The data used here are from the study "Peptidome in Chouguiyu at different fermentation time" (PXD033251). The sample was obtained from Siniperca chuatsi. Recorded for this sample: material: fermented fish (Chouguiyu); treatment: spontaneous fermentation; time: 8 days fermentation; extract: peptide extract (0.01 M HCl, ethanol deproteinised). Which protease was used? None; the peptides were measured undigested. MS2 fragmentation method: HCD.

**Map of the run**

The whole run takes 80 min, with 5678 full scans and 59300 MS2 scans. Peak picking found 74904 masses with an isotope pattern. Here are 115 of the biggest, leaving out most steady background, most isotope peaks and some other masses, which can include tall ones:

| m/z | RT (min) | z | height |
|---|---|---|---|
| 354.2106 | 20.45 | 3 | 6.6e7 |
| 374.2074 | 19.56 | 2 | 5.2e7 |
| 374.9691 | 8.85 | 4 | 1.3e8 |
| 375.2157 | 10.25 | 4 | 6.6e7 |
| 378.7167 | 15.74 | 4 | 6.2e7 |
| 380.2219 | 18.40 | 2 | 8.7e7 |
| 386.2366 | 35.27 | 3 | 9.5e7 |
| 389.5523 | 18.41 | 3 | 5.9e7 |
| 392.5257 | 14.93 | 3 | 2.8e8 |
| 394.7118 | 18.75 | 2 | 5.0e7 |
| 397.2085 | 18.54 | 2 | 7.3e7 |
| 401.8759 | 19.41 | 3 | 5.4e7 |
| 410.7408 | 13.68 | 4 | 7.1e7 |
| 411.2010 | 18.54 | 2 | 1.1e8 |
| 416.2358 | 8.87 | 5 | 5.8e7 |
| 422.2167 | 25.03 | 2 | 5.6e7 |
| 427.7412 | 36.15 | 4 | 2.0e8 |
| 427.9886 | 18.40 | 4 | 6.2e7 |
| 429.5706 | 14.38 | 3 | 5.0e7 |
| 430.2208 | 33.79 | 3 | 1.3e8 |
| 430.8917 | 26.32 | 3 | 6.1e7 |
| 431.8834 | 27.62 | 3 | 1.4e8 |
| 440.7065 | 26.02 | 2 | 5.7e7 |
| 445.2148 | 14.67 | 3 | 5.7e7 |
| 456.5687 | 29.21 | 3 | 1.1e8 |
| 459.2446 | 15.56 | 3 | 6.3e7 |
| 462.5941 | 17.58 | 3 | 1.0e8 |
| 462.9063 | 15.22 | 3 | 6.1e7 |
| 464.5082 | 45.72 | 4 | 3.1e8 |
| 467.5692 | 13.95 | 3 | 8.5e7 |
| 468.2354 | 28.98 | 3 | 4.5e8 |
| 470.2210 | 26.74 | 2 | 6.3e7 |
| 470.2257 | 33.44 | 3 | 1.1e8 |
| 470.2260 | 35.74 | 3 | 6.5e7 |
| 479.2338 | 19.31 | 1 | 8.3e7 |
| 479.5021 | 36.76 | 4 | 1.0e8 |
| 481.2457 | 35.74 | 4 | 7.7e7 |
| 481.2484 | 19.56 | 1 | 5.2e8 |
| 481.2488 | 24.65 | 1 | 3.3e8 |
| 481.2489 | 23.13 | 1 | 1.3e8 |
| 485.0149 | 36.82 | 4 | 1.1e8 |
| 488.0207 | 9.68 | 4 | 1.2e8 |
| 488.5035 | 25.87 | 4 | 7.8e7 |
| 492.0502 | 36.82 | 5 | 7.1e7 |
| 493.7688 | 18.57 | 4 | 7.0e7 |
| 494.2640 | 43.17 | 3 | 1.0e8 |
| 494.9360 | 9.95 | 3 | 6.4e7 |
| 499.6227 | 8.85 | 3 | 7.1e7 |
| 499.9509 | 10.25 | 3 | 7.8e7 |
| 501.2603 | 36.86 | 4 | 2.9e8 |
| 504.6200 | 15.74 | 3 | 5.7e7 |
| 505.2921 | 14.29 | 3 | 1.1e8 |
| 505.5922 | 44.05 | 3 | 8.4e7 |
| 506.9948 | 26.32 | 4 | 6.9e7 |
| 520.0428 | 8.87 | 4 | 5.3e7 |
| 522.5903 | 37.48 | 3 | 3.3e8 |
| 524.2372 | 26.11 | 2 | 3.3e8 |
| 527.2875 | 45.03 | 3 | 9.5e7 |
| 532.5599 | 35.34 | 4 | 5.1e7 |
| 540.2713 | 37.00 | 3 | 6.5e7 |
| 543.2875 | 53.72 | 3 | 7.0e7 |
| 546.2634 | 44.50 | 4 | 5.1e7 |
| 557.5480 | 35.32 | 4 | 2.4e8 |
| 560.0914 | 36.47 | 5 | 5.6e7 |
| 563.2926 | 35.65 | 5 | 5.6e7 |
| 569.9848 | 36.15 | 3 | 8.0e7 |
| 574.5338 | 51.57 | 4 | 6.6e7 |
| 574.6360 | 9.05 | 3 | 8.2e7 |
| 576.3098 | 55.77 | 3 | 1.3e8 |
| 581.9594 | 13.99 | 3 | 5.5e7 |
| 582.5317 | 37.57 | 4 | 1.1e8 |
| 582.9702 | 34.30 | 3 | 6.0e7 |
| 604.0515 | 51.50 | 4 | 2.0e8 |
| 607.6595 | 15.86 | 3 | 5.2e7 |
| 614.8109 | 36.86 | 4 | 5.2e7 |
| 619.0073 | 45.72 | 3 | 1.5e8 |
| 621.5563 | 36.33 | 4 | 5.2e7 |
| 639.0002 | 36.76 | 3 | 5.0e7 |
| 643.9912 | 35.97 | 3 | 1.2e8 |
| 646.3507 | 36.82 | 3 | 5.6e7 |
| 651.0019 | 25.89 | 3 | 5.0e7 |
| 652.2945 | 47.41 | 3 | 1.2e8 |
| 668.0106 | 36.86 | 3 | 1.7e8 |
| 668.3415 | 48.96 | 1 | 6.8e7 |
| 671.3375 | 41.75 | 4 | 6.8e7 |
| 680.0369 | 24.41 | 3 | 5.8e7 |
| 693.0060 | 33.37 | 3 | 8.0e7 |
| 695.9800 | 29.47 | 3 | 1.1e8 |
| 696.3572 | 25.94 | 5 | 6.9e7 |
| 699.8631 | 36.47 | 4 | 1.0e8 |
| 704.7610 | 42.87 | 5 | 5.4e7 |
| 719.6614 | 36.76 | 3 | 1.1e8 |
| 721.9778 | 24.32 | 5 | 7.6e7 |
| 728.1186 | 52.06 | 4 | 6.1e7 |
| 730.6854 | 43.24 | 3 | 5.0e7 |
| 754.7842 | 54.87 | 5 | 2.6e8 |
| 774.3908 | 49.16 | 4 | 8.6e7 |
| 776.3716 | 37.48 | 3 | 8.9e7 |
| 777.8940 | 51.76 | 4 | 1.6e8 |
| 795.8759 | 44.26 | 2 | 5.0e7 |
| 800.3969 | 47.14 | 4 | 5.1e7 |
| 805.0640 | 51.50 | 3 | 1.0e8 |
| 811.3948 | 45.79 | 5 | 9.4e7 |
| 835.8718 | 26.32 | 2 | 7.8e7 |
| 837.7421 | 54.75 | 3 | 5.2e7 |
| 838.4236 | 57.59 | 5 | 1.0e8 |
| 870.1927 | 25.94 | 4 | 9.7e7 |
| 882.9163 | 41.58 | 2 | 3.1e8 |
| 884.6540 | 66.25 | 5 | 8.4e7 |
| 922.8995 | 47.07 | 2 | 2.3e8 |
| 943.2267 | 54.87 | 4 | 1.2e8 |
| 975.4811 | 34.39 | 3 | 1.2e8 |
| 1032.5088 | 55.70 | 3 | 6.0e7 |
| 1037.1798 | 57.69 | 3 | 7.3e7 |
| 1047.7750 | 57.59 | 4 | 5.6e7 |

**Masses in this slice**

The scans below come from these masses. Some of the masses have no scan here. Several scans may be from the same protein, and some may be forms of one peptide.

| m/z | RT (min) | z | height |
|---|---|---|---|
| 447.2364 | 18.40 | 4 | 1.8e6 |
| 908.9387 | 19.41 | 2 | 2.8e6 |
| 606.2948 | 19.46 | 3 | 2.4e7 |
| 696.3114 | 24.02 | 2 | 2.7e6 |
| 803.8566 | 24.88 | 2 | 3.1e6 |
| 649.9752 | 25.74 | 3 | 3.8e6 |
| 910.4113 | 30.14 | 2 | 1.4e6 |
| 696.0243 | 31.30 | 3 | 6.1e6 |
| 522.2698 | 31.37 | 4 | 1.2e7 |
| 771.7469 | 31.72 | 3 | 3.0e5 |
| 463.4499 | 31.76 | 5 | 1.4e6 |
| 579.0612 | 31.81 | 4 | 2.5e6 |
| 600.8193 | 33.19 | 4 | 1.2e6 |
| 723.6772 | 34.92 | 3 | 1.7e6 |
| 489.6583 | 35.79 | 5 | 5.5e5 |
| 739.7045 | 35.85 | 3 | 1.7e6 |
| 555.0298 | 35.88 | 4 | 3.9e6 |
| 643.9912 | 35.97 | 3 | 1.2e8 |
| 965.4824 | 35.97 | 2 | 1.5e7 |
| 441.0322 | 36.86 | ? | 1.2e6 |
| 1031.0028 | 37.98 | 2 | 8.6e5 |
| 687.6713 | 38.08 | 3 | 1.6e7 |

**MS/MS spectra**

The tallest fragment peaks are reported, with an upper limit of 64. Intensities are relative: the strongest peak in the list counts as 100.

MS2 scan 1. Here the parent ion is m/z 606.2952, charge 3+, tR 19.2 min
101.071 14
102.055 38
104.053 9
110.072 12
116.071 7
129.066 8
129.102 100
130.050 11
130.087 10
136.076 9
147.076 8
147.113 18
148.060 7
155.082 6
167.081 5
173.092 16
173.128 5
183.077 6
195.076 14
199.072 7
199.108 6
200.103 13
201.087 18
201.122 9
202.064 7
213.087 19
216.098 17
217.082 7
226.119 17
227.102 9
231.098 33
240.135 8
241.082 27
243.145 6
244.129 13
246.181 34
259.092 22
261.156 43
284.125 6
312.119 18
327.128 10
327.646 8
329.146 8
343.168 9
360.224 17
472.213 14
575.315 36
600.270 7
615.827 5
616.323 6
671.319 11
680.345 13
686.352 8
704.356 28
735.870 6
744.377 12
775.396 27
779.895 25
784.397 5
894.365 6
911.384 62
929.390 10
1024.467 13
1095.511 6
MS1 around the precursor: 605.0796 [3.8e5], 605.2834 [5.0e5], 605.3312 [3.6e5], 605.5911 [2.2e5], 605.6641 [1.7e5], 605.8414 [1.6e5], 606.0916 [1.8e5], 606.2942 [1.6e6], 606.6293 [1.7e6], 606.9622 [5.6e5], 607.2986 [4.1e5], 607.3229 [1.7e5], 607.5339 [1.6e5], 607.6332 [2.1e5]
Fragment matches: 101.071: immonium Q | 102.055: a1 | 129.102: y1-H2O | 130.087: y1-NH3 | 147.113: y1 | 173.092: EA-CO internal | 183.077: EA-H2O internal | 199.072: ES-H2O internal | 200.103: AQ internal | 201.087: EA internal | 216.098: SQ internal | 217.082: ES internal | 231.098: a2 | 241.082: b2-H2O | 243.145: y2-H2O | 244.129: y2-NH3 | 259.092: b2 | 261.156: y2 | 312.119: b3-H2O | 329.146: EAQ internal | 360.224: y3 | 472.213: ERAD internal | 575.315: y5 | 615.827: y11++ | 616.323: y11++ isotope | 680.345: y12++ | 686.352: y6-H2O | 704.356: y6 | 735.870: y13-NH3++ | 744.377: y13++ | 775.396: y7 | 779.895: y14++ | 911.384: b8-H2O | 929.390: b8 | 1024.467: b9-H2O | 1095.511: b10-H2O
Leading candidate: EEAQERADIAESQVNK
Posterior probability: 0.99
Competing matches: -

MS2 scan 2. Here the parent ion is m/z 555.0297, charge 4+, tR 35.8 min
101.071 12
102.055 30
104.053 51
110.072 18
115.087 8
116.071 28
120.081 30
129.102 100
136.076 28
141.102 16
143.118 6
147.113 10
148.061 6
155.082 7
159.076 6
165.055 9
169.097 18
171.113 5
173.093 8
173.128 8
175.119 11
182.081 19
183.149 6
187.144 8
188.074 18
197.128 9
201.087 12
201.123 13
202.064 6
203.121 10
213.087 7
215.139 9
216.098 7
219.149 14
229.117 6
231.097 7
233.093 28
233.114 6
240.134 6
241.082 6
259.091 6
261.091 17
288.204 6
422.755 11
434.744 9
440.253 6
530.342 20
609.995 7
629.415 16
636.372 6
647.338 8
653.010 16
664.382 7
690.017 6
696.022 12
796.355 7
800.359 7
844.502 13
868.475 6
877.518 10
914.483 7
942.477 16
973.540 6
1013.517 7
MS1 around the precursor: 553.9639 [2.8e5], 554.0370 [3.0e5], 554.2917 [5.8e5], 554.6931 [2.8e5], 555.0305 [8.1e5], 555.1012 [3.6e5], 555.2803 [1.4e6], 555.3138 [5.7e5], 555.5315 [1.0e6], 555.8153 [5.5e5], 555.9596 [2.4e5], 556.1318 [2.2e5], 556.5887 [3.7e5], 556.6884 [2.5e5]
Fragment matches: 101.071: immonium Q | 102.055: immonium E | 104.053: immonium M | 175.119: y1 | 233.093: a2 | 261.091: b2 | 288.204: y2 | 422.755: y7++ | 530.342: y4 | 609.995: y16+++ | 629.415: y5 | 653.010: y17+++ | 696.022: y18+++ | 844.502: y7 | 914.483: y16++ | 973.540: y8
Leading candidate: MEEAQERADIAESQVNKLR
Posterior probability: 0.99
Competing matches: -

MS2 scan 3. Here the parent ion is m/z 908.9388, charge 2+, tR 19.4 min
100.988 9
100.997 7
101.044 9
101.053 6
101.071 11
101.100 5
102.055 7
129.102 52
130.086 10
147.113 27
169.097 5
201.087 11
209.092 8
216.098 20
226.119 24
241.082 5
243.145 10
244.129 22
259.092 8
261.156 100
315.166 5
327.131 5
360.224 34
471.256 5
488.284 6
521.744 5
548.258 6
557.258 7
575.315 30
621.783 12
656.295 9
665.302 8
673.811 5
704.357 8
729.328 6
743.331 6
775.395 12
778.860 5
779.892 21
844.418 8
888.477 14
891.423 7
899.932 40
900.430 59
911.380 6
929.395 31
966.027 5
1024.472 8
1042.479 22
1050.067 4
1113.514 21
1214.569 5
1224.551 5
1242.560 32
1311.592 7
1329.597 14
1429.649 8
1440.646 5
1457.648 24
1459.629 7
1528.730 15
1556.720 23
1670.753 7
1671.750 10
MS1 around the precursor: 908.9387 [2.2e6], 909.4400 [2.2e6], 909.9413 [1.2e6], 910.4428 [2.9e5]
The same neutral mass as scan 1, in a different charge state and at about the same time. Shared peaks include that scan's b8, y1, y2, y3, y5, y6, y7 and y14++.
Fragment matches: 101.071: immonium Q | 102.055: a1 | 129.102: y1-H2O | 130.086: y1-NH3 | 147.113: y1 | 201.087: EA internal | 216.098: SQ internal | 241.082: b2-H2O | 243.145: y2-H2O | 244.129: y2-NH3 | 259.092: b2 | 261.156: y2 | 315.166: SQV internal | 360.224: y3 | 471.256: y4-NH3 | 488.284: y4 | 521.744: b9++ | 548.258: b10-H2O++ | 557.258: b10++ | 575.315: y5 | 621.783: b11++ | 656.295: b12-H2O++ | 665.302: b12++ | 704.357: y6 | 729.328: b13++ | 743.331: b6 | 775.395: y7 | 778.860: b14++ | 779.892: y14++ | 844.418: y15++ | 888.477: y8 | 899.932: p-H2O++ | 900.430: p-NH3++ | 911.380: b8-H2O | 929.395: b8 | 1024.472: b9-H2O | 1042.479: b9 | 1113.514: b10 | 1214.569: a11 | 1224.551: b11-H2O | 1242.560: b11 | 1311.592: b12-H2O | 1329.597: b12 | 1429.649: a13 | 1457.648: b13 | 1528.730: a14 | 1556.720: b14 | 1670.753: b15 | 1671.750: b15 isotope
Leading candidate: EEAQERADIAESQVNK
Posterior probability: 0.99
Competing matches: -

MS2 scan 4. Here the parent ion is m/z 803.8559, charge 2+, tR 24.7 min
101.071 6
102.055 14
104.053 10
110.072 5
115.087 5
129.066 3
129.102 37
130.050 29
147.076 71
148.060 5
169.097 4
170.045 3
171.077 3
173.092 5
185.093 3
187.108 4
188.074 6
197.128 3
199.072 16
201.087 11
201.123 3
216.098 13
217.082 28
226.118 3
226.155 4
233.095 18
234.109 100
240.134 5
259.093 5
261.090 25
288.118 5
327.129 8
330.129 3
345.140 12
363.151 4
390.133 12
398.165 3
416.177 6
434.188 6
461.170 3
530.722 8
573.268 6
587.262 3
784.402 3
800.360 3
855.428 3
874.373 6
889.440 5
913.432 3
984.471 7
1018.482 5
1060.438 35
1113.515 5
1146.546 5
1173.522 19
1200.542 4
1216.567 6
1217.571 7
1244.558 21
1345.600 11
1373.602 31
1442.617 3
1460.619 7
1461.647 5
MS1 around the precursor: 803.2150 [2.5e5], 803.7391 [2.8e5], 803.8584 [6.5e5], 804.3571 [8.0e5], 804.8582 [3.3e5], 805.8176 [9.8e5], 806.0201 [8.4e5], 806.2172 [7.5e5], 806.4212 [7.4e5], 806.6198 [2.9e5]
Against scan 2, the neutral mass is about 610.39 Da lighter. Shared peaks include scan 2's b2. Shifted by that mass: scan 2's y7 to 234.109 (y2 here), y8 to 363.151 (y3 here).
Fragment matches: 101.071: immonium Q | 102.055: immonium E | 104.053: immonium M | 129.066: y1-H2O | 130.050: y1-NH3 | 147.076: y1 | 173.092: EA-CO internal | 201.087: EA internal | 216.098: y2-H2O | 217.082: y2-NH3 | 233.095: a2 | 234.109: y2 | 259.093: EE internal | 261.090: b2 | 288.118: AES internal | 330.129: EEA internal | 345.140: y3-H2O | 363.151: y3 | 390.133: b3 | 416.177: y4-H2O | 434.188: y4 | 461.170: b4 | 530.722: b9++ | 587.262: b10++ | 874.373: b7 | 889.440: y8 | 1018.482: y9 | 1060.438: b9 | 1146.546: y10 | 1173.522: b10 | 1200.542: y11-NH3 | 1216.567: a11 | 1217.571: y11 | 1244.558: b11 | 1345.600: a12 | 1373.602: b12 | 1442.617: b13-H2O
Leading candidate: MEEAQERADIAESQ
Posterior probability: 0.99
Competing matches: -

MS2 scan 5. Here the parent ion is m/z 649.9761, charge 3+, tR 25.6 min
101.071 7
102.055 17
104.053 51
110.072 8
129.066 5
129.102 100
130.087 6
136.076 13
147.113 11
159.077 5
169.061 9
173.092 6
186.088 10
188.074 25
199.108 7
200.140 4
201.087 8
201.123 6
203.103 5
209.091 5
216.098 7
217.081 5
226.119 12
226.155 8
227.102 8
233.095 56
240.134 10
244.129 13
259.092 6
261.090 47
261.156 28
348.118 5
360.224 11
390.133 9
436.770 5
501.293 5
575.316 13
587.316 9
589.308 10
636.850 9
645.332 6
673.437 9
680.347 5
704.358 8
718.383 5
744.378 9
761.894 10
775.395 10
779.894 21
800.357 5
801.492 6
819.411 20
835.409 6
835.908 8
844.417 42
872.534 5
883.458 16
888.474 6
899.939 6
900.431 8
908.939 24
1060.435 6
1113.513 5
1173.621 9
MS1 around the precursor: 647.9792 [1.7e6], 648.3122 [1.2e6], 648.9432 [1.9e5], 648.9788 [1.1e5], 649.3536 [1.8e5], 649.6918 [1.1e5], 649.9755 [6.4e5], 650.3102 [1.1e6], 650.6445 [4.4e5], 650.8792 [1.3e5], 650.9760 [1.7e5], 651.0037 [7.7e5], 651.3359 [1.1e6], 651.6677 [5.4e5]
Compared with scan 1, the neutral mass is about 131.04 Da heavier. Shared peaks include that scan's y2, y3, y5, y6, y7, y12++, y13++ and y14++. Shifted by that mass: that scan's b2 to 390.133 (b3 here), b8 to 1060.435 (b9 here).
Fragment matches: 101.071: immonium Q | 102.055: immonium E | 104.053: immonium M | 129.102: y1-H2O | 130.087: y1-NH3 | 147.113: y1 | 173.092: EA-CO internal | 201.087: EA internal | 216.098: SQ internal | 217.081: ES internal | 233.095: a2 | 244.129: y2-NH3 | 259.092: EE internal | 261.090: b2 | 261.156: y2 | 360.224: y3 | 390.133: b3 | 575.316: y5 | 680.347: y12++ | 704.358: y6 | 744.378: y13++ | 775.395: y7 | 779.894: y14++ | 835.409: y15-H2O++ | 835.908: y15-NH3++ | 844.417: y15++ | 888.474: y8 | 899.939: y16-H2O++ | 900.431: y16-NH3++ | 908.939: y16++ | 1060.435: b9
Leading candidate: MEEAQERADIAESQVNK
Posterior probability: 0.99
Competing matches: -

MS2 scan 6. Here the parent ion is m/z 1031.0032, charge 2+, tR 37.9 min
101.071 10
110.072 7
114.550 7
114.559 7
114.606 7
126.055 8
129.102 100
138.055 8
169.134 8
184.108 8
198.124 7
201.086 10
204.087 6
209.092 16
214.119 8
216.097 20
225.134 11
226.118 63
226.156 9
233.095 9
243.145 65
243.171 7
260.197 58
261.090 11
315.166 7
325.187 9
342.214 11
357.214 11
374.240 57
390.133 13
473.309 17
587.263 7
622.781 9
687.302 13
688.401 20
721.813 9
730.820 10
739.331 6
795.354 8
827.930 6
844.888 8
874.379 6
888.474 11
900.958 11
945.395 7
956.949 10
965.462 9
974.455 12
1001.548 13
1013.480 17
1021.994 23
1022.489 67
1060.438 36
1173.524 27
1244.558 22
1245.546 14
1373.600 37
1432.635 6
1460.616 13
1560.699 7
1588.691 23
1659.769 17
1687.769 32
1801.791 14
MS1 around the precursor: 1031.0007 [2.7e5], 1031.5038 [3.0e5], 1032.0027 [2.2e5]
Against scan 5, the neutral mass is about 113.09 Da heavier. Shared peaks include scan 5's b2, b3 and b9. Shifted by that mass: that scan's y1 to 260.197 (y2 here), y2 to 374.240 (y3 here), y3 to 473.309 (y4 here), y5 to 688.401 (y6 here), y7 to 888.474 (y8 here).
Fragment matches: 101.071: immonium Q | 201.086: EA internal | 214.119: VN internal | 216.097: SQ internal | 233.095: a2 | 243.145: NK internal | 243.171: y2-NH3 | 260.197: y2 | 261.090: b2 | 315.166: SQV internal | 342.214: VNK internal | 357.214: y3-NH3 | 374.240: y3 | 390.133: b3 | 473.309: y4 | 587.263: b10++ | 622.781: b11++ | 687.302: b12++ | 688.401: y6 | 721.813: b13-H2O++ | 730.820: b13++ | 827.930: y15-NH3++ | 874.379: b7 | 888.474: y8 | 900.958: y16++ | 956.949: b17-NH3++ | 965.462: b17++ | 1021.994: p-H2O++ | 1022.489: p-NH3++ | 1060.438: b9 | 1173.524: b10 | 1244.558: b11 | 1373.600: b12 | 1432.635: a13 | 1460.616: b13 | 1560.699: a14 | 1588.691: b14 | 1659.769: a15 | 1687.769: b15 | 1801.791: b16
Leading candidate: MEEAQERADIAESQVNKL
Posterior probability: 0.99
Competing matches: -

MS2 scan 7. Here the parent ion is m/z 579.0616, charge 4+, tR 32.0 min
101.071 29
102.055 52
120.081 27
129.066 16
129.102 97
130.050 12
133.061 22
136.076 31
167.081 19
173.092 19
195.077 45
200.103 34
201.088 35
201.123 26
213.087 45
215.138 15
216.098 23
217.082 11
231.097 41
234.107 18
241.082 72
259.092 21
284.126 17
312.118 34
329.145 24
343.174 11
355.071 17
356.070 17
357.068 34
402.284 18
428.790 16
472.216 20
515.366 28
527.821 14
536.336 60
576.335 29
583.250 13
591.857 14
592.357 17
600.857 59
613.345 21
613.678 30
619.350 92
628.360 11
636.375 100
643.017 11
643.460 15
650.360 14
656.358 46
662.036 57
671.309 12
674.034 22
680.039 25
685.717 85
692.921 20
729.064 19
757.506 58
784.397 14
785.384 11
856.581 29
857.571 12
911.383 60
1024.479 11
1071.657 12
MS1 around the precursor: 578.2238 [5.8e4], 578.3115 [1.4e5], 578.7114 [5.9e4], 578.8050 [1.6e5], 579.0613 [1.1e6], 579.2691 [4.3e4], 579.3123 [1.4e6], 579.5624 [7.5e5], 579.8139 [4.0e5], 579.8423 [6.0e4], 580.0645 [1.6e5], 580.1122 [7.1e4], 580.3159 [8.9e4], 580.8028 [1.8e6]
Against scan 1, the neutral mass is about 496.35 Da heavier. The peaks in common include that scan's b2. Shifted by that mass: that scan's y1 to 643.460 (y5 here), y2 to 757.506 (y6 here), y3 to 856.581 (y7 here), y5 to 1071.657 (y9 here).
Fragment matches: 101.071: immonium Q | 102.055: a1 | 129.102: y1-H2O | 173.092: EA-CO internal | 200.103: AQ internal | 201.088: EA internal | 216.098: SQ internal | 217.082: ES internal | 231.097: a2 | 241.082: b2-H2O | 259.092: b2 | 312.118: b3-H2O | 329.145: EAQ internal | 343.174: RAD internal | 402.284: y3 | 428.790: y7++ | 472.216: ERAD internal | 515.366: y4 | 527.821: y9-NH3++ | 536.336: y9++ | 576.335: y15+++ | 591.857: y10-H2O++ | 592.357: y10-H2O++ isotope | 600.857: y10++ | 619.350: y16+++ | 636.375: y11++ | 643.460: y5 | 662.036: y17+++ | 685.717: y18+++ | 692.921: y12++ | 757.506: y6 | 856.581: y7 | 911.383: b8-H2O | 1024.479: b9-H2O | 1071.657: y9
Leading candidate: EEAQERADIAESQVNKLRVK
Posterior probability: 0.99
Competing matches: -

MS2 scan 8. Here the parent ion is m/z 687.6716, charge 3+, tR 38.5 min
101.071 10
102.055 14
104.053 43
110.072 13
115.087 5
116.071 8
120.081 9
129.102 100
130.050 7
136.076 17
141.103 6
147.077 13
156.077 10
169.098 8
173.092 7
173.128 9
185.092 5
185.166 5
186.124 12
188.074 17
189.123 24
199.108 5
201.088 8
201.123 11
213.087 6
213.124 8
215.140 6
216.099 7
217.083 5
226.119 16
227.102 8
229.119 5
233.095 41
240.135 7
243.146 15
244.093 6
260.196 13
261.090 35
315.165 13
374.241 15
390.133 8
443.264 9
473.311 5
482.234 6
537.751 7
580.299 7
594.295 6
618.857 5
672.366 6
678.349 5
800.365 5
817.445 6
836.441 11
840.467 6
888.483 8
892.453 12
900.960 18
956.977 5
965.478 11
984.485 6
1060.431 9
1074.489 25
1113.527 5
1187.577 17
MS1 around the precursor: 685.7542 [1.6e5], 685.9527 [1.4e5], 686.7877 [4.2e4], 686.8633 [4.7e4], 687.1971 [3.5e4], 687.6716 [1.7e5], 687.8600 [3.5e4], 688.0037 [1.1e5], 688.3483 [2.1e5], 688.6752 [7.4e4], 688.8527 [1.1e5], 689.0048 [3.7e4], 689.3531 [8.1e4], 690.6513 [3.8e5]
Same neutral mass as scan 6, at another charge. Shared peaks include that scan's b2, b3, b9, y2, y3, y4, y8 and y16++.
Fragment matches: 101.071: immonium Q | 102.055: immonium E | 104.053: immonium M | 233.095: a2 | 260.196: y2 | 261.090: b2 | 315.165: SQV internal | 374.241: y3 | 390.133: b3 | 473.311: y4 | 672.366: y12++ | 817.445: y7 | 836.441: y15++ | 888.483: y8 | 892.453: y16-NH3++ | 900.960: y16++ | 956.977: y17-NH3++ | 965.478: y17++ | 1060.431: b9
Leading candidate: MEEAQERADIAESQVNKL
Posterior probability: 0.99
Competing matches: -

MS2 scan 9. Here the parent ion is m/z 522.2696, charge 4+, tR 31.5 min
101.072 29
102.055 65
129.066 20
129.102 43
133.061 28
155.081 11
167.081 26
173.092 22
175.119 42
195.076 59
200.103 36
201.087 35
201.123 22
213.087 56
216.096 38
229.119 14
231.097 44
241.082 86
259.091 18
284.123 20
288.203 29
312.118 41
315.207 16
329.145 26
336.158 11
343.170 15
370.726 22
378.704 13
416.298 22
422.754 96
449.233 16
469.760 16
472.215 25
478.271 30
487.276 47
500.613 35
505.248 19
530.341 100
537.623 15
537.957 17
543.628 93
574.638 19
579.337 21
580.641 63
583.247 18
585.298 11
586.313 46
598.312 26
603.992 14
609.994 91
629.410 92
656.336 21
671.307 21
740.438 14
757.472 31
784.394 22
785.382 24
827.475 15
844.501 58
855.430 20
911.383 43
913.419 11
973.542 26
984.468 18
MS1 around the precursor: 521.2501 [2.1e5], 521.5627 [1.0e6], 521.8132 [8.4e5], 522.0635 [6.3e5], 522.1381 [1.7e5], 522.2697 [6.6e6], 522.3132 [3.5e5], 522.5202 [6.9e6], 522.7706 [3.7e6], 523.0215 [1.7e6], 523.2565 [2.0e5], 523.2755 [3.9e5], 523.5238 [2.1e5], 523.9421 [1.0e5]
Compared with scan 2, the neutral mass is about 131.04 Da lighter. The peaks in common include scan 2's y1, y2, y4, y5, y7, y7++, y8 and y16+++.
Fragment matches: 101.072: immonium Q | 102.055: a1 | 173.092: EA-CO internal | 175.119: y1 | 200.103: AQ internal | 201.087: EA internal | 201.123: DI-CO internal | 216.096: SQ internal | 229.119: DI internal | 231.097: a2 | 241.082: b2-H2O | 259.091: b2 | 288.203: y2 | 312.118: b3-H2O | 315.207: y5++ | 329.145: EAQ internal | 343.170: RAD internal | 370.726: y6-NH3++ | 416.298: y3 | 422.754: y7++ | 472.215: ERAD internal | 478.271: y8-H2O++ | 487.276: y8++ | 500.613: y13+++ | 530.341: y4 | 543.628: y14+++ | 579.337: y10++ | 586.313: y15+++ | 609.994: y16+++ | 629.410: y5 | 740.438: y6-NH3 | 757.472: y6 | 827.475: y7-NH3 | 844.501: y7 | 911.383: b8-H2O | 973.542: y8
Leading candidate: EEAQERADIAESQVNKLR
Posterior probability: 0.99
Competing matches: -

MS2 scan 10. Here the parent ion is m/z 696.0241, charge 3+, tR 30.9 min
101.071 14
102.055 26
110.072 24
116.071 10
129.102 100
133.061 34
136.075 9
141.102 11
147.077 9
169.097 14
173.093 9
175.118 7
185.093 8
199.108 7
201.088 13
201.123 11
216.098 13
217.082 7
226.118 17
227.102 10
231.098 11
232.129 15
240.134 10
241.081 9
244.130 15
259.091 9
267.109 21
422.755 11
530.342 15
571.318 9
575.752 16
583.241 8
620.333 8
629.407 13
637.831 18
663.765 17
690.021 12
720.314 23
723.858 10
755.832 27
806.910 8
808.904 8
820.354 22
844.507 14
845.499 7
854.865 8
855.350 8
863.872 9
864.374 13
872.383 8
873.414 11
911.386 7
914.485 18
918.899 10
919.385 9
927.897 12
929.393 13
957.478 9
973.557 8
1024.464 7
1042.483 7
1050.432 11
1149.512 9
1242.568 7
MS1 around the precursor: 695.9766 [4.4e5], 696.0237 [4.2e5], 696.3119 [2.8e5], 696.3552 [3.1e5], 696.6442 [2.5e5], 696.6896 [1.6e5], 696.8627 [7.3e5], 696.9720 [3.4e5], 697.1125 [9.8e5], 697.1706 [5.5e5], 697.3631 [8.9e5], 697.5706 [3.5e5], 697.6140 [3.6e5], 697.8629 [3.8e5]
Same neutral mass as scan 9, at another charge. The peaks in common include scan 9's b2, y1, y4, y5, y7, y7++ and y8.
Fragment matches: 101.071: immonium Q | 102.055: a1 | 175.118: y1 | 231.098: a2 | 241.081: b2-H2O | 259.091: b2 | 422.755: y7++ | 530.342: y4 | 629.407: y5 | 690.021: p-H2O+++ | 720.314: b13-H2O++ | 844.507: y7 | 911.386: b8-H2O | 914.485: y16++ | 929.393: b8 | 973.557: y8 | 1024.464: b9-H2O | 1042.483: b9 | 1242.568: b11
Leading candidate: EEAQERADIAESQVNKLR
Posterior probability: 0.90
Competing matches: -

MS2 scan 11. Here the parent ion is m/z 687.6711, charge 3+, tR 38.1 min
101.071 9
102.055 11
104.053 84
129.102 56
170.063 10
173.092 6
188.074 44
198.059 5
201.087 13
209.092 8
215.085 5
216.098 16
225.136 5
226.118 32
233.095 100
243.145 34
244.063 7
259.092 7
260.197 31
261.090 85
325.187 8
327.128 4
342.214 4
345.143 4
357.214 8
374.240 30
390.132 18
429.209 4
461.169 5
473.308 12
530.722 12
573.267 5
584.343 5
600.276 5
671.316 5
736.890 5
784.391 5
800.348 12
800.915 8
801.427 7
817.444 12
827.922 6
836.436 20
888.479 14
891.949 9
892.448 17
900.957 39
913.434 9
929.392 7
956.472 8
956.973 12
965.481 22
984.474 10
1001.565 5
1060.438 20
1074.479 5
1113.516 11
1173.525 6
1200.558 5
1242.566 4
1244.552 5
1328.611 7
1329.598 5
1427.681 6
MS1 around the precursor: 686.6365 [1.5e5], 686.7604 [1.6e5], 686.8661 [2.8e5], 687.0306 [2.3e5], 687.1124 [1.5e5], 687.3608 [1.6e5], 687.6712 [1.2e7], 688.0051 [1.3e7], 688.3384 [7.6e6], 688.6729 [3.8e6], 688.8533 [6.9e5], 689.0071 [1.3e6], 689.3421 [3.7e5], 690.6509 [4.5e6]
Same neutral mass as scan 6, in a different charge state and at about the same time. The peaks in common include that scan's b9, b10, b11, y2, y3, y4, y8 and y16++.
Fragment matches: 101.071: immonium Q | 102.055: immonium E | 104.053: immonium M | 173.092: EA-CO internal | 201.087: EA internal | 216.098: SQ internal | 233.095: a2 | 243.145: NK internal | 259.092: EE internal | 260.197: y2 | 261.090: b2 | 327.128: ESQ-H2O internal | 342.214: VNK internal | 345.143: ESQ internal | 357.214: y3-NH3 | 374.240: y3 | 390.132: b3 | 429.209: SQVN internal | 461.169: b4 | 473.308: y4 | 530.722: b9++ | 584.343: y5-NH3 | 736.890: y13++ | 800.915: y14++ | 817.444: y7 | 827.922: y15-NH3++ | 836.436: y15++ | 888.479: y8 | 891.949: y16-H2O++ | 892.448: y16-NH3++ | 900.957: y16++ | 956.472: y17-H2O++ | 956.973: y17-NH3++ | 965.481: y17++ | 1001.565: y9 | 1060.438: b9 | 1173.525: b10 | 1244.552: b11
Leading candidate: MEEAQERADIAESQVNKL
Posterior probability: 0.99
Competing matches: -

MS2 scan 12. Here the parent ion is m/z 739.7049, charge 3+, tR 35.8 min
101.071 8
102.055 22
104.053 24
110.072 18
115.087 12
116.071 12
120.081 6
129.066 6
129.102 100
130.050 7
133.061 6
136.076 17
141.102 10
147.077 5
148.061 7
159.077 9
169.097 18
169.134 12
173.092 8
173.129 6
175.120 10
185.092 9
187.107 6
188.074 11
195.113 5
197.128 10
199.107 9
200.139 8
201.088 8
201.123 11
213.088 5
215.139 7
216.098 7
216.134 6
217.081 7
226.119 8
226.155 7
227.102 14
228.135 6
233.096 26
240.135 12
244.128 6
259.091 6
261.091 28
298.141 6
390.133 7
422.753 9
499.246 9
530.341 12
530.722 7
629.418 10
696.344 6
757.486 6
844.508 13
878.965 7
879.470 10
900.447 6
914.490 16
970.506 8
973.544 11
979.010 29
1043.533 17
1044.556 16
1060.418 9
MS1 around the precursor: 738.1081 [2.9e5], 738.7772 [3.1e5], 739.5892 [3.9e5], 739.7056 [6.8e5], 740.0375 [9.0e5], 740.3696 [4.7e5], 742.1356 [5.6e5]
Same neutral mass as scan 2, in a different charge state and at about the same time. Shared peaks include that scan's b2, y1, y4, y5, y7, y7++, y8 and y16++.
Fragment matches: 101.071: immonium Q | 102.055: immonium E | 104.053: immonium M | 175.120: y1 | 200.139: y3-NH3++ | 233.096: a2 | 261.091: b2 | 390.133: b3 | 422.753: y7++ | 530.341: y4 | 530.722: b9++ | 629.418: y5 | 844.508: y7 | 878.965: y15++ | 879.470: y15++ isotope | 914.490: y16++ | 970.506: y17-NH3++ | 973.544: y8 | 979.010: y17++ | 1043.533: y18++
Leading candidate: MEEAQERADIAESQVNKLR
Posterior probability: 0.99
Competing matches: -

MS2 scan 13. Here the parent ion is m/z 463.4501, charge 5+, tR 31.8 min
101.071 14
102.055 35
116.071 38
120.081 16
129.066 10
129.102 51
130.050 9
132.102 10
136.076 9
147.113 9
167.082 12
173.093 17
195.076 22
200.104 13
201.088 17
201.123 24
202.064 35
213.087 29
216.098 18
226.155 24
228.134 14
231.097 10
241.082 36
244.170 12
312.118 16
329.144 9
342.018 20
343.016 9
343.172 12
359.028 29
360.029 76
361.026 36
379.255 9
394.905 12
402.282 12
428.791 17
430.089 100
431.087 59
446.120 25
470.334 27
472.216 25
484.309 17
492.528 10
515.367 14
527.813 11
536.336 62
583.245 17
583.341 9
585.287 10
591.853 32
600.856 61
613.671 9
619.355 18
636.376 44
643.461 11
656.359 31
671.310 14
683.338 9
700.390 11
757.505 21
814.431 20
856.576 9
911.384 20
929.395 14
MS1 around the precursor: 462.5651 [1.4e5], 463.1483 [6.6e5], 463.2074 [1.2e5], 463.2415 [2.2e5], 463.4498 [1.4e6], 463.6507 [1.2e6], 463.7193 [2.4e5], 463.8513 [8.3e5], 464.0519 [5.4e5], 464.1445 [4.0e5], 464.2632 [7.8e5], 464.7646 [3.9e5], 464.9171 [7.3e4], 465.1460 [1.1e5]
The same neutral mass as scan 7, in a different charge state and at about the same time. The peaks in common include scan 7's y5, y6, y7, y7++, y9++, y10++, y11++ and y16+++.
Fragment matches: 101.071: immonium Q | 102.055: a1 | 129.102: y1-H2O | 147.113: y1 | 231.097: a2 | 241.082: b2-H2O | 312.118: b3-H2O | 329.144: EAQ internal | 343.172: RAD internal | 379.255: y6++ | 402.282: y3 | 428.791: y7++ | 472.216: ERAD internal | 484.309: y8-NH3++ | 515.367: y4 | 536.336: y9++ | 591.853: y10-H2O++ | 600.856: y10++ | 619.355: y16+++ | 636.376: y11++ | 643.461: y5 | 757.505: y6 | 856.576: y7 | 911.384: b8-H2O | 929.395: b8
Leading candidate: EEAQERADIAESQVNKLRVK
Posterior probability: 0.99
Competing matches: -

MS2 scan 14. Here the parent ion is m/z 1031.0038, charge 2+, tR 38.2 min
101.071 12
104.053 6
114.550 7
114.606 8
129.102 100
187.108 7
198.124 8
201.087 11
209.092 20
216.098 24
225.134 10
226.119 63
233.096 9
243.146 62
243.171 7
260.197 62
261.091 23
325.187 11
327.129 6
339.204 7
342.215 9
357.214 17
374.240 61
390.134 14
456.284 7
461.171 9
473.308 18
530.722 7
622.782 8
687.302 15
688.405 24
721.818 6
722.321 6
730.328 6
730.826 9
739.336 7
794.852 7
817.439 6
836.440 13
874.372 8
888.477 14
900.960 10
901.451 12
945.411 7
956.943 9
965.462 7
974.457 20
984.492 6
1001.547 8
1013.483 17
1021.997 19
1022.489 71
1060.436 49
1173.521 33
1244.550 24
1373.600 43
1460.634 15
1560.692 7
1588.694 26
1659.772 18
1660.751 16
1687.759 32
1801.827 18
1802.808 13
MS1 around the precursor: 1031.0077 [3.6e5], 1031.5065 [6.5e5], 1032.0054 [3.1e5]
The same neutral mass as scan 8, at another charge and at about the same time. Recurring here: that scan's b9, y2, y3, y4, y7, y8, y15++ and y16++.
Fragment matches: 101.071: immonium Q | 104.053: immonium M | 201.087: EA internal | 216.098: SQ internal | 233.096: a2 | 243.146: NK internal | 243.171: y2-NH3 | 260.197: y2 | 261.091: b2 | 342.215: VNK internal | 357.214: y3-NH3 | 374.240: y3 | 390.134: b3 | 456.284: y4-NH3 | 461.171: b4 | 473.308: y4 | 530.722: b9++ | 622.782: b11++ | 687.302: b12++ | 688.405: y6 | 721.818: b13-H2O++ | 722.321: b13-H2O++ isotope | 730.826: b13++ | 794.852: b14++ | 817.439: y7 | 836.440: y15++ | 874.372: b7 | 888.477: y8 | 900.960: y16++ | 945.411: b8 | 956.943: b17-NH3++ | 965.462: b17++ | 1021.997: p-H2O++ | 1022.489: p-NH3++ | 1060.436: b9 | 1173.521: b10 | 1244.550: b11 | 1373.600: b12 | 1460.634: b13 | 1560.692: a14 | 1588.694: b14 | 1659.772: a15 | 1687.759: b15
Leading candidate: MEEAQERADIAESQVNKL
Posterior probability: 0.99
Competing matches: -

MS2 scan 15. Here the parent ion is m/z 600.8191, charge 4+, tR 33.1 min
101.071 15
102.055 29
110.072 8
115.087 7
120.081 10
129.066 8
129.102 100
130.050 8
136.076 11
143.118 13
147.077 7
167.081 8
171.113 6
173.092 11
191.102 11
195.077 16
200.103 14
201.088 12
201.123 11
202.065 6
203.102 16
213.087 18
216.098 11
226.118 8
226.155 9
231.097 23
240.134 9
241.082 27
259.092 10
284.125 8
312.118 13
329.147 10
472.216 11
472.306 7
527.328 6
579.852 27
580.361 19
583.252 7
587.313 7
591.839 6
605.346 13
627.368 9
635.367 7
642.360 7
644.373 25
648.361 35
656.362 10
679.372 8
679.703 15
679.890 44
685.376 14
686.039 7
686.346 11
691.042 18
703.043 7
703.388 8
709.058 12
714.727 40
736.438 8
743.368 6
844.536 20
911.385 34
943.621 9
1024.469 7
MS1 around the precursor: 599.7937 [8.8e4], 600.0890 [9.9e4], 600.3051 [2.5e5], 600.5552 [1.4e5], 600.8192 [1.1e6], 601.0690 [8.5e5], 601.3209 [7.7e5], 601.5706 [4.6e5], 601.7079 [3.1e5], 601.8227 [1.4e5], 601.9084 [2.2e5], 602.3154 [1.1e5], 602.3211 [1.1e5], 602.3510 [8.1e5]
Against scan 7, the neutral mass is about 87.03 Da heavier. Recurring here: scan 7's b2. Shifted by that mass, divided by the ion's charge: that scan's y6 to 844.536 (y7 here), y7++ to 472.306 (y8++ here), y9++ to 579.852 (y10++ here), y10++ to 644.373 (y11++ here), y11++ to 679.890 (y12++ here).
Fragment matches: 101.071: immonium Q | 102.055: a1 | 173.092: EA-CO internal | 200.103: AQ internal | 201.088: EA internal | 216.098: SQ internal | 231.097: a2 | 241.082: b2-H2O | 259.092: b2 | 312.118: b3-H2O | 329.147: EAQ internal | 472.216: ERAD internal | 472.306: y8++ | 527.328: y9-H2O++ | 579.852: y10++ | 605.346: y16+++ | 635.367: y11-H2O++ | 644.373: y11++ | 648.361: y17+++ | 679.890: y12++ | 691.042: y18+++ | 714.727: y19+++ | 736.438: y13++ | 844.536: y7 | 911.385: b8-H2O | 1024.469: b9-H2O
Leading candidate: EEAQERADIAESQVNKLRVKS
Posterior probability: 0.99
Competing matches: -

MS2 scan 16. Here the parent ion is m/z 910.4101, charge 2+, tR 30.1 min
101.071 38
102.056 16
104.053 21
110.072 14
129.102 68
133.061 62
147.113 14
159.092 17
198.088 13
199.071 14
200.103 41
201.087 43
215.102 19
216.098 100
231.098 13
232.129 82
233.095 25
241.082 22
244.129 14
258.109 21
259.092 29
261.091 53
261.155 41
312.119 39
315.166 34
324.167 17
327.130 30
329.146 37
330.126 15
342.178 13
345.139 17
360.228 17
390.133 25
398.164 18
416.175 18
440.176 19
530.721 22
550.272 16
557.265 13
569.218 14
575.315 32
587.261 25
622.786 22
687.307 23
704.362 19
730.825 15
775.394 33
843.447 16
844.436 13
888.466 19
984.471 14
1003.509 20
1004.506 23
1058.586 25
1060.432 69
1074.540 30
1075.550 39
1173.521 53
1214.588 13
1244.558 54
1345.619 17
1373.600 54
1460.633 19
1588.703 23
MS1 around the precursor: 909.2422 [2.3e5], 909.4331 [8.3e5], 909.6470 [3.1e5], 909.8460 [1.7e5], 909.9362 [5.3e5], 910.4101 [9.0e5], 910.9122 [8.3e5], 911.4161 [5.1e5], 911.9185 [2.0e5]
Against scan 5, the neutral mass is about 128.10 Da lighter. The peaks in common include that scan's b2, b3 and b9. Moved by the same mass: scan 5's y3 to 232.129 (y2 here).
Fragment matches: 101.071: immonium Q | 102.056: immonium E | 104.053: immonium M | 133.061: y1 | 215.102: y2-NH3 | 232.129: y2 | 233.095: a2 | 261.091: b2 | 315.166: SQV internal | 327.130: ESQ-H2O internal | 329.146: EAQ internal | 342.178: y3-H2O | 345.139: ESQ internal | 390.133: b3 | 416.175: AESQ internal | 530.721: b9++ | 587.261: b10++ | 622.786: b11++ | 687.307: b12++ | 730.825: b13++ | 1060.432: b9 | 1173.521: b10 | 1244.558: b11 | 1373.600: b12 | 1460.633: b13 | 1588.703: b14
Leading candidate: MEEAQERADIAESQVN
Posterior probability: 0.99
Competing matches: -

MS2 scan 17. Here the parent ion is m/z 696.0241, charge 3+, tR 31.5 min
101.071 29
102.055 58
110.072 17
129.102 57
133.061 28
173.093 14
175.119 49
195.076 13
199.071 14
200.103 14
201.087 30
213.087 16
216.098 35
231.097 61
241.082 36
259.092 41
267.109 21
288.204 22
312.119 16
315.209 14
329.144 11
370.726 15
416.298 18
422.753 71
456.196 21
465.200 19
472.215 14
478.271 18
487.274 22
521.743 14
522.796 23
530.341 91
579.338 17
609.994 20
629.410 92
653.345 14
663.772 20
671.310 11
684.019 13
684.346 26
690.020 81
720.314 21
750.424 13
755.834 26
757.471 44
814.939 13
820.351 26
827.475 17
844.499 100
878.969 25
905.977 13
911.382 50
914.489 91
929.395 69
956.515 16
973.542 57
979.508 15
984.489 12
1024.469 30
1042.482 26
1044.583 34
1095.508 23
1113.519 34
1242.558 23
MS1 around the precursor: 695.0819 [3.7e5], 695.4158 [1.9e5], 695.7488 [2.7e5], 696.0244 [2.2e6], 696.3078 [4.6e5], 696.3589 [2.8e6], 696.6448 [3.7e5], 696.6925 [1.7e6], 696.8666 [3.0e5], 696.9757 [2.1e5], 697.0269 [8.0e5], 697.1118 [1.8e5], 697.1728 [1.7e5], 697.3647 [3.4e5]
The same precursor as scan 10. Shared peaks include scan 10's b11, y1, y4, y5, y7, y7++, y8 and y16++.
Fragment matches: 101.071: immonium Q | 102.055: a1 | 173.093: EA-CO internal | 175.119: y1 | 200.103: AQ internal | 201.087: EA internal | 216.098: SQ internal | 231.097: a2 | 241.082: b2-H2O | 259.092: b2 | 288.204: y2 | 312.119: b3-H2O | 315.209: y5++ | 329.144: EAQ internal | 370.726: y6-NH3++ | 416.298: y3 | 422.753: y7++ | 456.196: b8-H2O++ | 465.200: b8++ | 472.215: ERAD internal | 478.271: y8-H2O++ | 487.274: y8++ | 521.743: b9++ | 522.796: y9++ | 530.341: y4 | 579.338: y10++ | 609.994: y16+++ | 629.410: y5 | 690.020: p-H2O+++ | 750.424: y13++ | 757.471: y6 | 814.939: y14++ | 827.475: y7-NH3 | 844.499: y7 | 878.969: y15++ | 905.977: y16-NH3++ | 911.382: b8-H2O | 914.489: y16++ | 929.395: b8 | 956.515: y8-NH3 | 973.542: y8 | 1024.469: b9-H2O | 1042.482: b9 | 1044.583: y9 | 1095.508: b10-H2O | 1113.519: b10 | 1242.558: b11
Leading candidate: EEAQERADIAESQVNKLR
Posterior probability: 0.99
Competing matches: -

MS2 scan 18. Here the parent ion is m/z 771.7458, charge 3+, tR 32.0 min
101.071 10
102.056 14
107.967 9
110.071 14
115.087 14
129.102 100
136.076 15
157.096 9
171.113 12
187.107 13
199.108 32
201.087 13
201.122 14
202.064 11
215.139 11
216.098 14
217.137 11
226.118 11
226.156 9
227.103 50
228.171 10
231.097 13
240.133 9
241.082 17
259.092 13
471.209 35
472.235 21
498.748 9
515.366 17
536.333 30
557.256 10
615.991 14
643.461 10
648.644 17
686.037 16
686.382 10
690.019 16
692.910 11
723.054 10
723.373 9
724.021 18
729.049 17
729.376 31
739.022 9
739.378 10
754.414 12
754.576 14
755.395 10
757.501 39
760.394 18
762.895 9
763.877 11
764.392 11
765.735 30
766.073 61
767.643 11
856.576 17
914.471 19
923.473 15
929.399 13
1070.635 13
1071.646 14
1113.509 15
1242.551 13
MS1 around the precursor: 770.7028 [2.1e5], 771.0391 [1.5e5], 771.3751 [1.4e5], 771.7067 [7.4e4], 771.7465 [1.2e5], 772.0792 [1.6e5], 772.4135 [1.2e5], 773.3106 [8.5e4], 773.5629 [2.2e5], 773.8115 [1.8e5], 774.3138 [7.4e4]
Same neutral mass as scan 13, in a different charge state and at about the same time. The peaks in common include that scan's b8, y4, y5, y6, y7 and y9++.
Fragment matches: 101.071: immonium Q | 102.056: a1 | 129.102: y1-H2O | 228.171: y2-H2O | 231.097: a2 | 241.082: b2-H2O | 259.092: b2 | 515.366: y4 | 536.333: y9++ | 557.256: b10++ | 643.461: y5 | 692.910: y12++ | 757.501: y6 | 765.735: p-H2O+++ | 766.073: p-NH3+++ | 856.576: y7 | 929.399: b8 | 1071.646: y9 | 1113.509: b10 | 1242.551: b11
Leading candidate: EEAQERADIAESQVNKLRVK
Posterior probability: 0.90
Competing matches: -

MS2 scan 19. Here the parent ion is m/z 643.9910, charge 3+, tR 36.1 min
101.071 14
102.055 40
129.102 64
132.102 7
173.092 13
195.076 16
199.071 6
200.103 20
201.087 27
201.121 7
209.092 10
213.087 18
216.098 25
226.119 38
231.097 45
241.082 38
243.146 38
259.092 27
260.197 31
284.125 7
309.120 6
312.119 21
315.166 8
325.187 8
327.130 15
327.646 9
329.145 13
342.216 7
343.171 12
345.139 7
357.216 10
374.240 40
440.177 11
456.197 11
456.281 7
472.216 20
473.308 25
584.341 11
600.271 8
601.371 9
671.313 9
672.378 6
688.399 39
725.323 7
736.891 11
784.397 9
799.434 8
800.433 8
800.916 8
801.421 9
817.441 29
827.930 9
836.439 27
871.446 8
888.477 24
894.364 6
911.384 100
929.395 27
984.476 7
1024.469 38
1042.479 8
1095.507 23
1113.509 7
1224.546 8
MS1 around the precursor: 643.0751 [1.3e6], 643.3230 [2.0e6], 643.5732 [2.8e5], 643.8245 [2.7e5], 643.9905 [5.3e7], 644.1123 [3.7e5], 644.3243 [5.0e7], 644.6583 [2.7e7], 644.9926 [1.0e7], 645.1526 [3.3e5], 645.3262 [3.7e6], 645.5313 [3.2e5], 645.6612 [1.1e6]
Relative to scan 1, the neutral mass is about 113.09 Da heavier. Recurring here: that scan's b2 and b8. Moved by the same mass: that scan's y1 to 260.197 (y2 here), y2 to 374.240 (y3 here), y3 to 473.308 (y4 here), y5 to 688.399 (y6 here), y6 to 817.441 (y7 here).
Fragment matches: 101.071: immonium Q | 102.055: a1 | 132.102: y1 | 173.092: EA-CO internal | 200.103: AQ internal | 201.087: EA internal | 216.098: SQ internal | 231.097: a2 | 241.082: b2-H2O | 243.146: NK internal | 259.092: b2 | 260.197: y2 | 312.119: b3-H2O | 315.166: SQV internal | 327.130: ESQ-H2O internal | 329.145: EAQ internal | 342.216: VNK internal | 343.171: RAD internal | 345.139: ESQ internal | 357.216: y3-NH3 | 374.240: y3 | 440.177: b4-H2O | 456.197: b8-H2O++ | 456.281: y4-NH3 | 472.216: ERAD internal | 473.308: y4 | 584.341: y5-NH3 | 601.371: y5 | 688.399: y6 | 725.323: b6-H2O | 736.891: y13++ | 799.434: y7-H2O | 800.916: y14++ | 801.421: y14++ isotope | 817.441: y7 | 827.930: y15-NH3++ | 836.439: y15++ | 871.446: y8-NH3 | 888.477: y8 | 911.384: b8-H2O | 929.395: b8 | 1024.469: b9-H2O | 1042.479: b9 | 1095.507: b10-H2O | 1113.509: b10 | 1224.546: b11-H2O
Leading candidate: EEAQERADIAESQVNKL
Posterior probability: 0.99
Competing matches: -

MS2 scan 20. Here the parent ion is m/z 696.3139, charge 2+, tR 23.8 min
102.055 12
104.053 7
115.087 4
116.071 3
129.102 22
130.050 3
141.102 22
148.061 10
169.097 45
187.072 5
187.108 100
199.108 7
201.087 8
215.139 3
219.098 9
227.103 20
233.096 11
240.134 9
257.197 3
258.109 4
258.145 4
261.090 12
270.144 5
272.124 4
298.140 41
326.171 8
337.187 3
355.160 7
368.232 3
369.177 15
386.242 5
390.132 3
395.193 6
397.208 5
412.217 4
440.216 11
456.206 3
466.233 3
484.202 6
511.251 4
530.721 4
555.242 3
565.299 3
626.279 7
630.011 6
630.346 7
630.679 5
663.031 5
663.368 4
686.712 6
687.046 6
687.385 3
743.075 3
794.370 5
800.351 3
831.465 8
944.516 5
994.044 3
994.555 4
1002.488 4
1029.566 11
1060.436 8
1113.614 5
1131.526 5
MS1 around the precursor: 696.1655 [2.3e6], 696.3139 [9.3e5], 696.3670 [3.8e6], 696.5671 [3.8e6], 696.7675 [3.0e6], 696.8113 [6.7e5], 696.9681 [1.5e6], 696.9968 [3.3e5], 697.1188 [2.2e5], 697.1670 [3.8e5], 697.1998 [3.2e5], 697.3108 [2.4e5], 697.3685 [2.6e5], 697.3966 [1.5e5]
Relative to scan 4, the neutral mass is about 215.08 Da lighter. Shared peaks include that scan's b2, b3, b9 and b9++. Moved by the same mass: that scan's y4 to 219.098 (y2 here), y11 to 1002.488 (y9 here).
Fragment matches: 102.055: immonium E | 104.053: immonium M | 130.050: y1-H2O | 148.061: y1 | 201.087: y2-H2O | 219.098: y2 | 233.096: a2 | 261.090: b2 | 390.132: b3 | 530.721: b9++ | 1002.488: y9 | 1060.436: b9 | 1131.526: y10
Leading candidate: MEEAQERADIAE
Posterior probability: 0.90
Competing matches: -

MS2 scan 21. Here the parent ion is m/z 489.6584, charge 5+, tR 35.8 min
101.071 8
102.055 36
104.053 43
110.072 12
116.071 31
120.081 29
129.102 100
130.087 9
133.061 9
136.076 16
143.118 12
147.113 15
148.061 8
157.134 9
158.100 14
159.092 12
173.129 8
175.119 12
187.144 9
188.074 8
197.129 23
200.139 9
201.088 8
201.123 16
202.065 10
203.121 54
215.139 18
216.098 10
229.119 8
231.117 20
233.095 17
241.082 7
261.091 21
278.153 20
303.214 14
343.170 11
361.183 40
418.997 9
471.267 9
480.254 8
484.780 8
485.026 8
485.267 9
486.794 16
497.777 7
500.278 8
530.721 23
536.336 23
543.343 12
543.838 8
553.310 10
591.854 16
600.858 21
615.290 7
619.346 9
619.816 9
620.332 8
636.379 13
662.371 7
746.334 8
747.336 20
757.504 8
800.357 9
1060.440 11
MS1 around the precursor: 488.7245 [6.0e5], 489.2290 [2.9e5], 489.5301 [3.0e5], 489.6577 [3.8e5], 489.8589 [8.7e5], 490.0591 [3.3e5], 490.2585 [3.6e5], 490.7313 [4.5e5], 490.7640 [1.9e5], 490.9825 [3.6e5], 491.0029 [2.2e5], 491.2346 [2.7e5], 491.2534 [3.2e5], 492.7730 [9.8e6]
Against scan 7, the neutral mass is about 131.04 Da heavier. The peaks in common include that scan's y6, y9++, y10++, y11++ and y16+++.
Fragment matches: 101.071: immonium Q | 102.055: immonium E | 104.053: immonium M | 129.102: y1-H2O | 130.087: y1-NH3 | 147.113: y1 | 233.095: a2 | 261.091: b2 | 343.170: RAD internal | 530.721: b9++ | 536.336: y9++ | 591.854: y10-H2O++ | 600.858: y10++ | 619.346: y16+++ | 636.379: y11++ | 757.504: y6 | 1060.440: b9
Leading candidate: MEEAQERADIAESQVNKLRVK
Posterior probability: 0.90
Competing matches: -

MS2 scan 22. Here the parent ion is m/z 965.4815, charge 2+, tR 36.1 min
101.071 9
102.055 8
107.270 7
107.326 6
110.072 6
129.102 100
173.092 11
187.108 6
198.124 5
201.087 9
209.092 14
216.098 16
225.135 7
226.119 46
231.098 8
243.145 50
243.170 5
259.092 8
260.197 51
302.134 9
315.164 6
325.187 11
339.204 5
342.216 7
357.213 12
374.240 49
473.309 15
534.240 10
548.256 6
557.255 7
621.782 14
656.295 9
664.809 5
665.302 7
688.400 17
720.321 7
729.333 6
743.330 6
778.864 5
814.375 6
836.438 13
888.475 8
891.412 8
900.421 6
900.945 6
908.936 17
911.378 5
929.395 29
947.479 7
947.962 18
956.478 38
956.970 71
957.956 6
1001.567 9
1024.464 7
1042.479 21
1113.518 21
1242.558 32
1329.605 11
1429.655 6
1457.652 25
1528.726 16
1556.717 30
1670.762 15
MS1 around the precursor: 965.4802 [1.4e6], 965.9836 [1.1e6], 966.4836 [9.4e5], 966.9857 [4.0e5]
The same neutral mass as scan 19, in a different charge state and at about the same time. Recurring here: that scan's b9, b10, y2, y3, y4, y6, y8 and y15++.
Fragment matches: 101.071: immonium Q | 102.055: a1 | 173.092: EA-CO internal | 201.087: EA internal | 216.098: SQ internal | 231.098: a2 | 243.145: NK internal | 243.170: y2-NH3 | 259.092: b2 | 260.197: y2 | 302.134: a3 | 315.164: SQV internal | 342.216: VNK internal | 357.213: y3-NH3 | 374.240: y3 | 473.309: y4 | 548.256: b10-H2O++ | 557.255: b10++ | 621.782: b11++ | 656.295: b12-H2O++ | 665.302: b12++ | 688.400: y6 | 720.321: b13-H2O++ | 729.333: b13++ | 743.330: b6 | 778.864: b14++ | 814.375: b7 | 836.438: y15++ | 888.475: y8 | 891.412: b16-NH3++ | 911.378: b8-H2O | 929.395: b8 | 956.478: p-H2O++ | 956.970: p-NH3++ | 1001.567: y9 | 1024.464: b9-H2O | 1042.479: b9 | 1113.518: b10 | 1242.558: b11 | 1329.605: b12 | 1429.655: a13 | 1457.652: b13 | 1528.726: a14 | 1556.717: b14 | 1670.762: b15
Leading candidate: EEAQERADIAESQVNKL
Posterior probability: 0.99
Competing matches: -

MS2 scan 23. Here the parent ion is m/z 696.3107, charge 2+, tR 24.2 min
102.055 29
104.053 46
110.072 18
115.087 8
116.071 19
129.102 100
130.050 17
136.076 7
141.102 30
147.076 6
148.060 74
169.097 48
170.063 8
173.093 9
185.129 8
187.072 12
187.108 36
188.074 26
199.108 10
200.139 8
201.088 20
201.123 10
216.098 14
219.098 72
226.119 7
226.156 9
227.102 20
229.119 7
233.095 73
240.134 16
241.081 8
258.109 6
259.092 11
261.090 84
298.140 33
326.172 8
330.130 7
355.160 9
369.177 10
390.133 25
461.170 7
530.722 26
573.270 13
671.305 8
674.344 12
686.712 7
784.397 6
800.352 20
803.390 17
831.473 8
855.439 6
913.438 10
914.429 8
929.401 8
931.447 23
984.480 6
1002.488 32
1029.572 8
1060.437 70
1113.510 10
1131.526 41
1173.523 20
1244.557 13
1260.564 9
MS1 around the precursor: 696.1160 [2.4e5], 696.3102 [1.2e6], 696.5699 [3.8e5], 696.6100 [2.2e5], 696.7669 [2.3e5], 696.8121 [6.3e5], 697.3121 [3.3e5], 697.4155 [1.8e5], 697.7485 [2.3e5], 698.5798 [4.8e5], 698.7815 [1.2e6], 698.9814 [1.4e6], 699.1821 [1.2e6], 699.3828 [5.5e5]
Same precursor as scan 20 and at about the same time. The peaks in common include scan 20's b2, b3, b9, b9++, y1, y2, y9 and y10.
Fragment matches: 102.055: immonium E | 104.053: immonium M | 130.050: y1-H2O | 148.060: y1 | 185.129: IA internal | 187.072: AD internal | 201.088: y2-H2O | 201.123: DI-CO internal | 219.098: y2 | 229.119: DI internal | 233.095: a2 | 241.081: EE-H2O internal | 258.109: QE internal | 259.092: EE internal | 261.090: b2 | 330.130: EEA internal | 390.133: b3 | 461.170: b4 | 530.722: b9++ | 674.344: y6 | 803.390: y7 | 913.438: y8-H2O | 914.429: y8-NH3 | 931.447: y8 | 984.480: y9-H2O | 1002.488: y9 | 1060.437: b9 | 1113.510: y10-H2O | 1131.526: y10 | 1173.523: b10 | 1244.557: b11 | 1260.564: y11
Leading candidate: MEEAQERADIAE
Posterior probability: 0.99
Competing matches: -

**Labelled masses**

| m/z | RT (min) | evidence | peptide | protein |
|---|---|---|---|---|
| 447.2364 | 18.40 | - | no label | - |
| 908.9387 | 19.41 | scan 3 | EEAQERADIAESQVNK | Fast skeletal muscle myosin heavy chain isoform 3 (G0YU50) |
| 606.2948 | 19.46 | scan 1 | EEAQERADIAESQVNK | Fast skeletal muscle myosin heavy chain isoform 3 (G0YU50) |
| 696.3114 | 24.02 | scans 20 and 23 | MEEAQERADIAE | Fast skeletal muscle myosin heavy chain isoform 3 (G0YU50) |
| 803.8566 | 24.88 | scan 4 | MEEAQERADIAESQ | Fast skeletal muscle myosin heavy chain isoform 3 (G0YU50) |
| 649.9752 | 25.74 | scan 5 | MEEAQERADIAESQVNK | Fast skeletal muscle myosin heavy chain isoform 3 (G0YU50) |
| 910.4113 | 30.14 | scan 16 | MEEAQERADIAESQVN | Fast skeletal muscle myosin heavy chain isoform 3 (G0YU50) |
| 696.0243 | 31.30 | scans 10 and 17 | EEAQERADIAESQVNKLR | Fast skeletal muscle myosin heavy chain isoform 3 (G0YU50) |
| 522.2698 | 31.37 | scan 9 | EEAQERADIAESQVNKLR | Fast skeletal muscle myosin heavy chain isoform 3 (G0YU50) |
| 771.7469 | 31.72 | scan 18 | EEAQERADIAESQVNKLRVK | Fast skeletal muscle myosin heavy chain isoform 3 (G0YU50) |
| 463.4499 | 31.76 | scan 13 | EEAQERADIAESQVNKLRVK | Fast skeletal muscle myosin heavy chain isoform 3 (G0YU50) |
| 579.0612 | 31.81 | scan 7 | EEAQERADIAESQVNKLRVK | Fast skeletal muscle myosin heavy chain isoform 3 (G0YU50) |
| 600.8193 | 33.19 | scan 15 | EEAQERADIAESQVNKLRVKS | Fast skeletal muscle myosin heavy chain isoform 3 (G0YU50) |
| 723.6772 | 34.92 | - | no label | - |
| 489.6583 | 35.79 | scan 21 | MEEAQERADIAESQVNKLRVK | Fast skeletal muscle myosin heavy chain isoform 3 (G0YU50) |
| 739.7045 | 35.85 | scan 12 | MEEAQERADIAESQVNKLR | Fast skeletal muscle myosin heavy chain isoform 3 (G0YU50) |
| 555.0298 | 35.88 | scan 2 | MEEAQERADIAESQVNKLR | Fast skeletal muscle myosin heavy chain isoform 3 (G0YU50) |
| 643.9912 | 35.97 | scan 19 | EEAQERADIAESQVNKL | Fast skeletal muscle myosin heavy chain isoform 3 (G0YU50) |
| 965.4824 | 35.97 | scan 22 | EEAQERADIAESQVNKL | Fast skeletal muscle myosin heavy chain isoform 3 (G0YU50) |
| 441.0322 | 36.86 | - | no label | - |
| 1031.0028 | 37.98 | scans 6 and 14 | MEEAQERADIAESQVNKL | Fast skeletal muscle myosin heavy chain isoform 3 (G0YU50) |
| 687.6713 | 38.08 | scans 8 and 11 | MEEAQERADIAESQVNKL | Fast skeletal muscle myosin heavy chain isoform 3 (G0YU50) |

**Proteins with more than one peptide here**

- Scans 1, 2, 3, 4, 5, 6, 7, 8, 9, 10, 11, 12, 13, 14, 15, 16, 17, 18, 19, 20, 21, 22 and 23: 12 peptides of Fast skeletal muscle myosin heavy chain isoform 3 (G0YU50, Siniperca chuatsi). These scans cover residues 1906-1927 of its 1937 residues.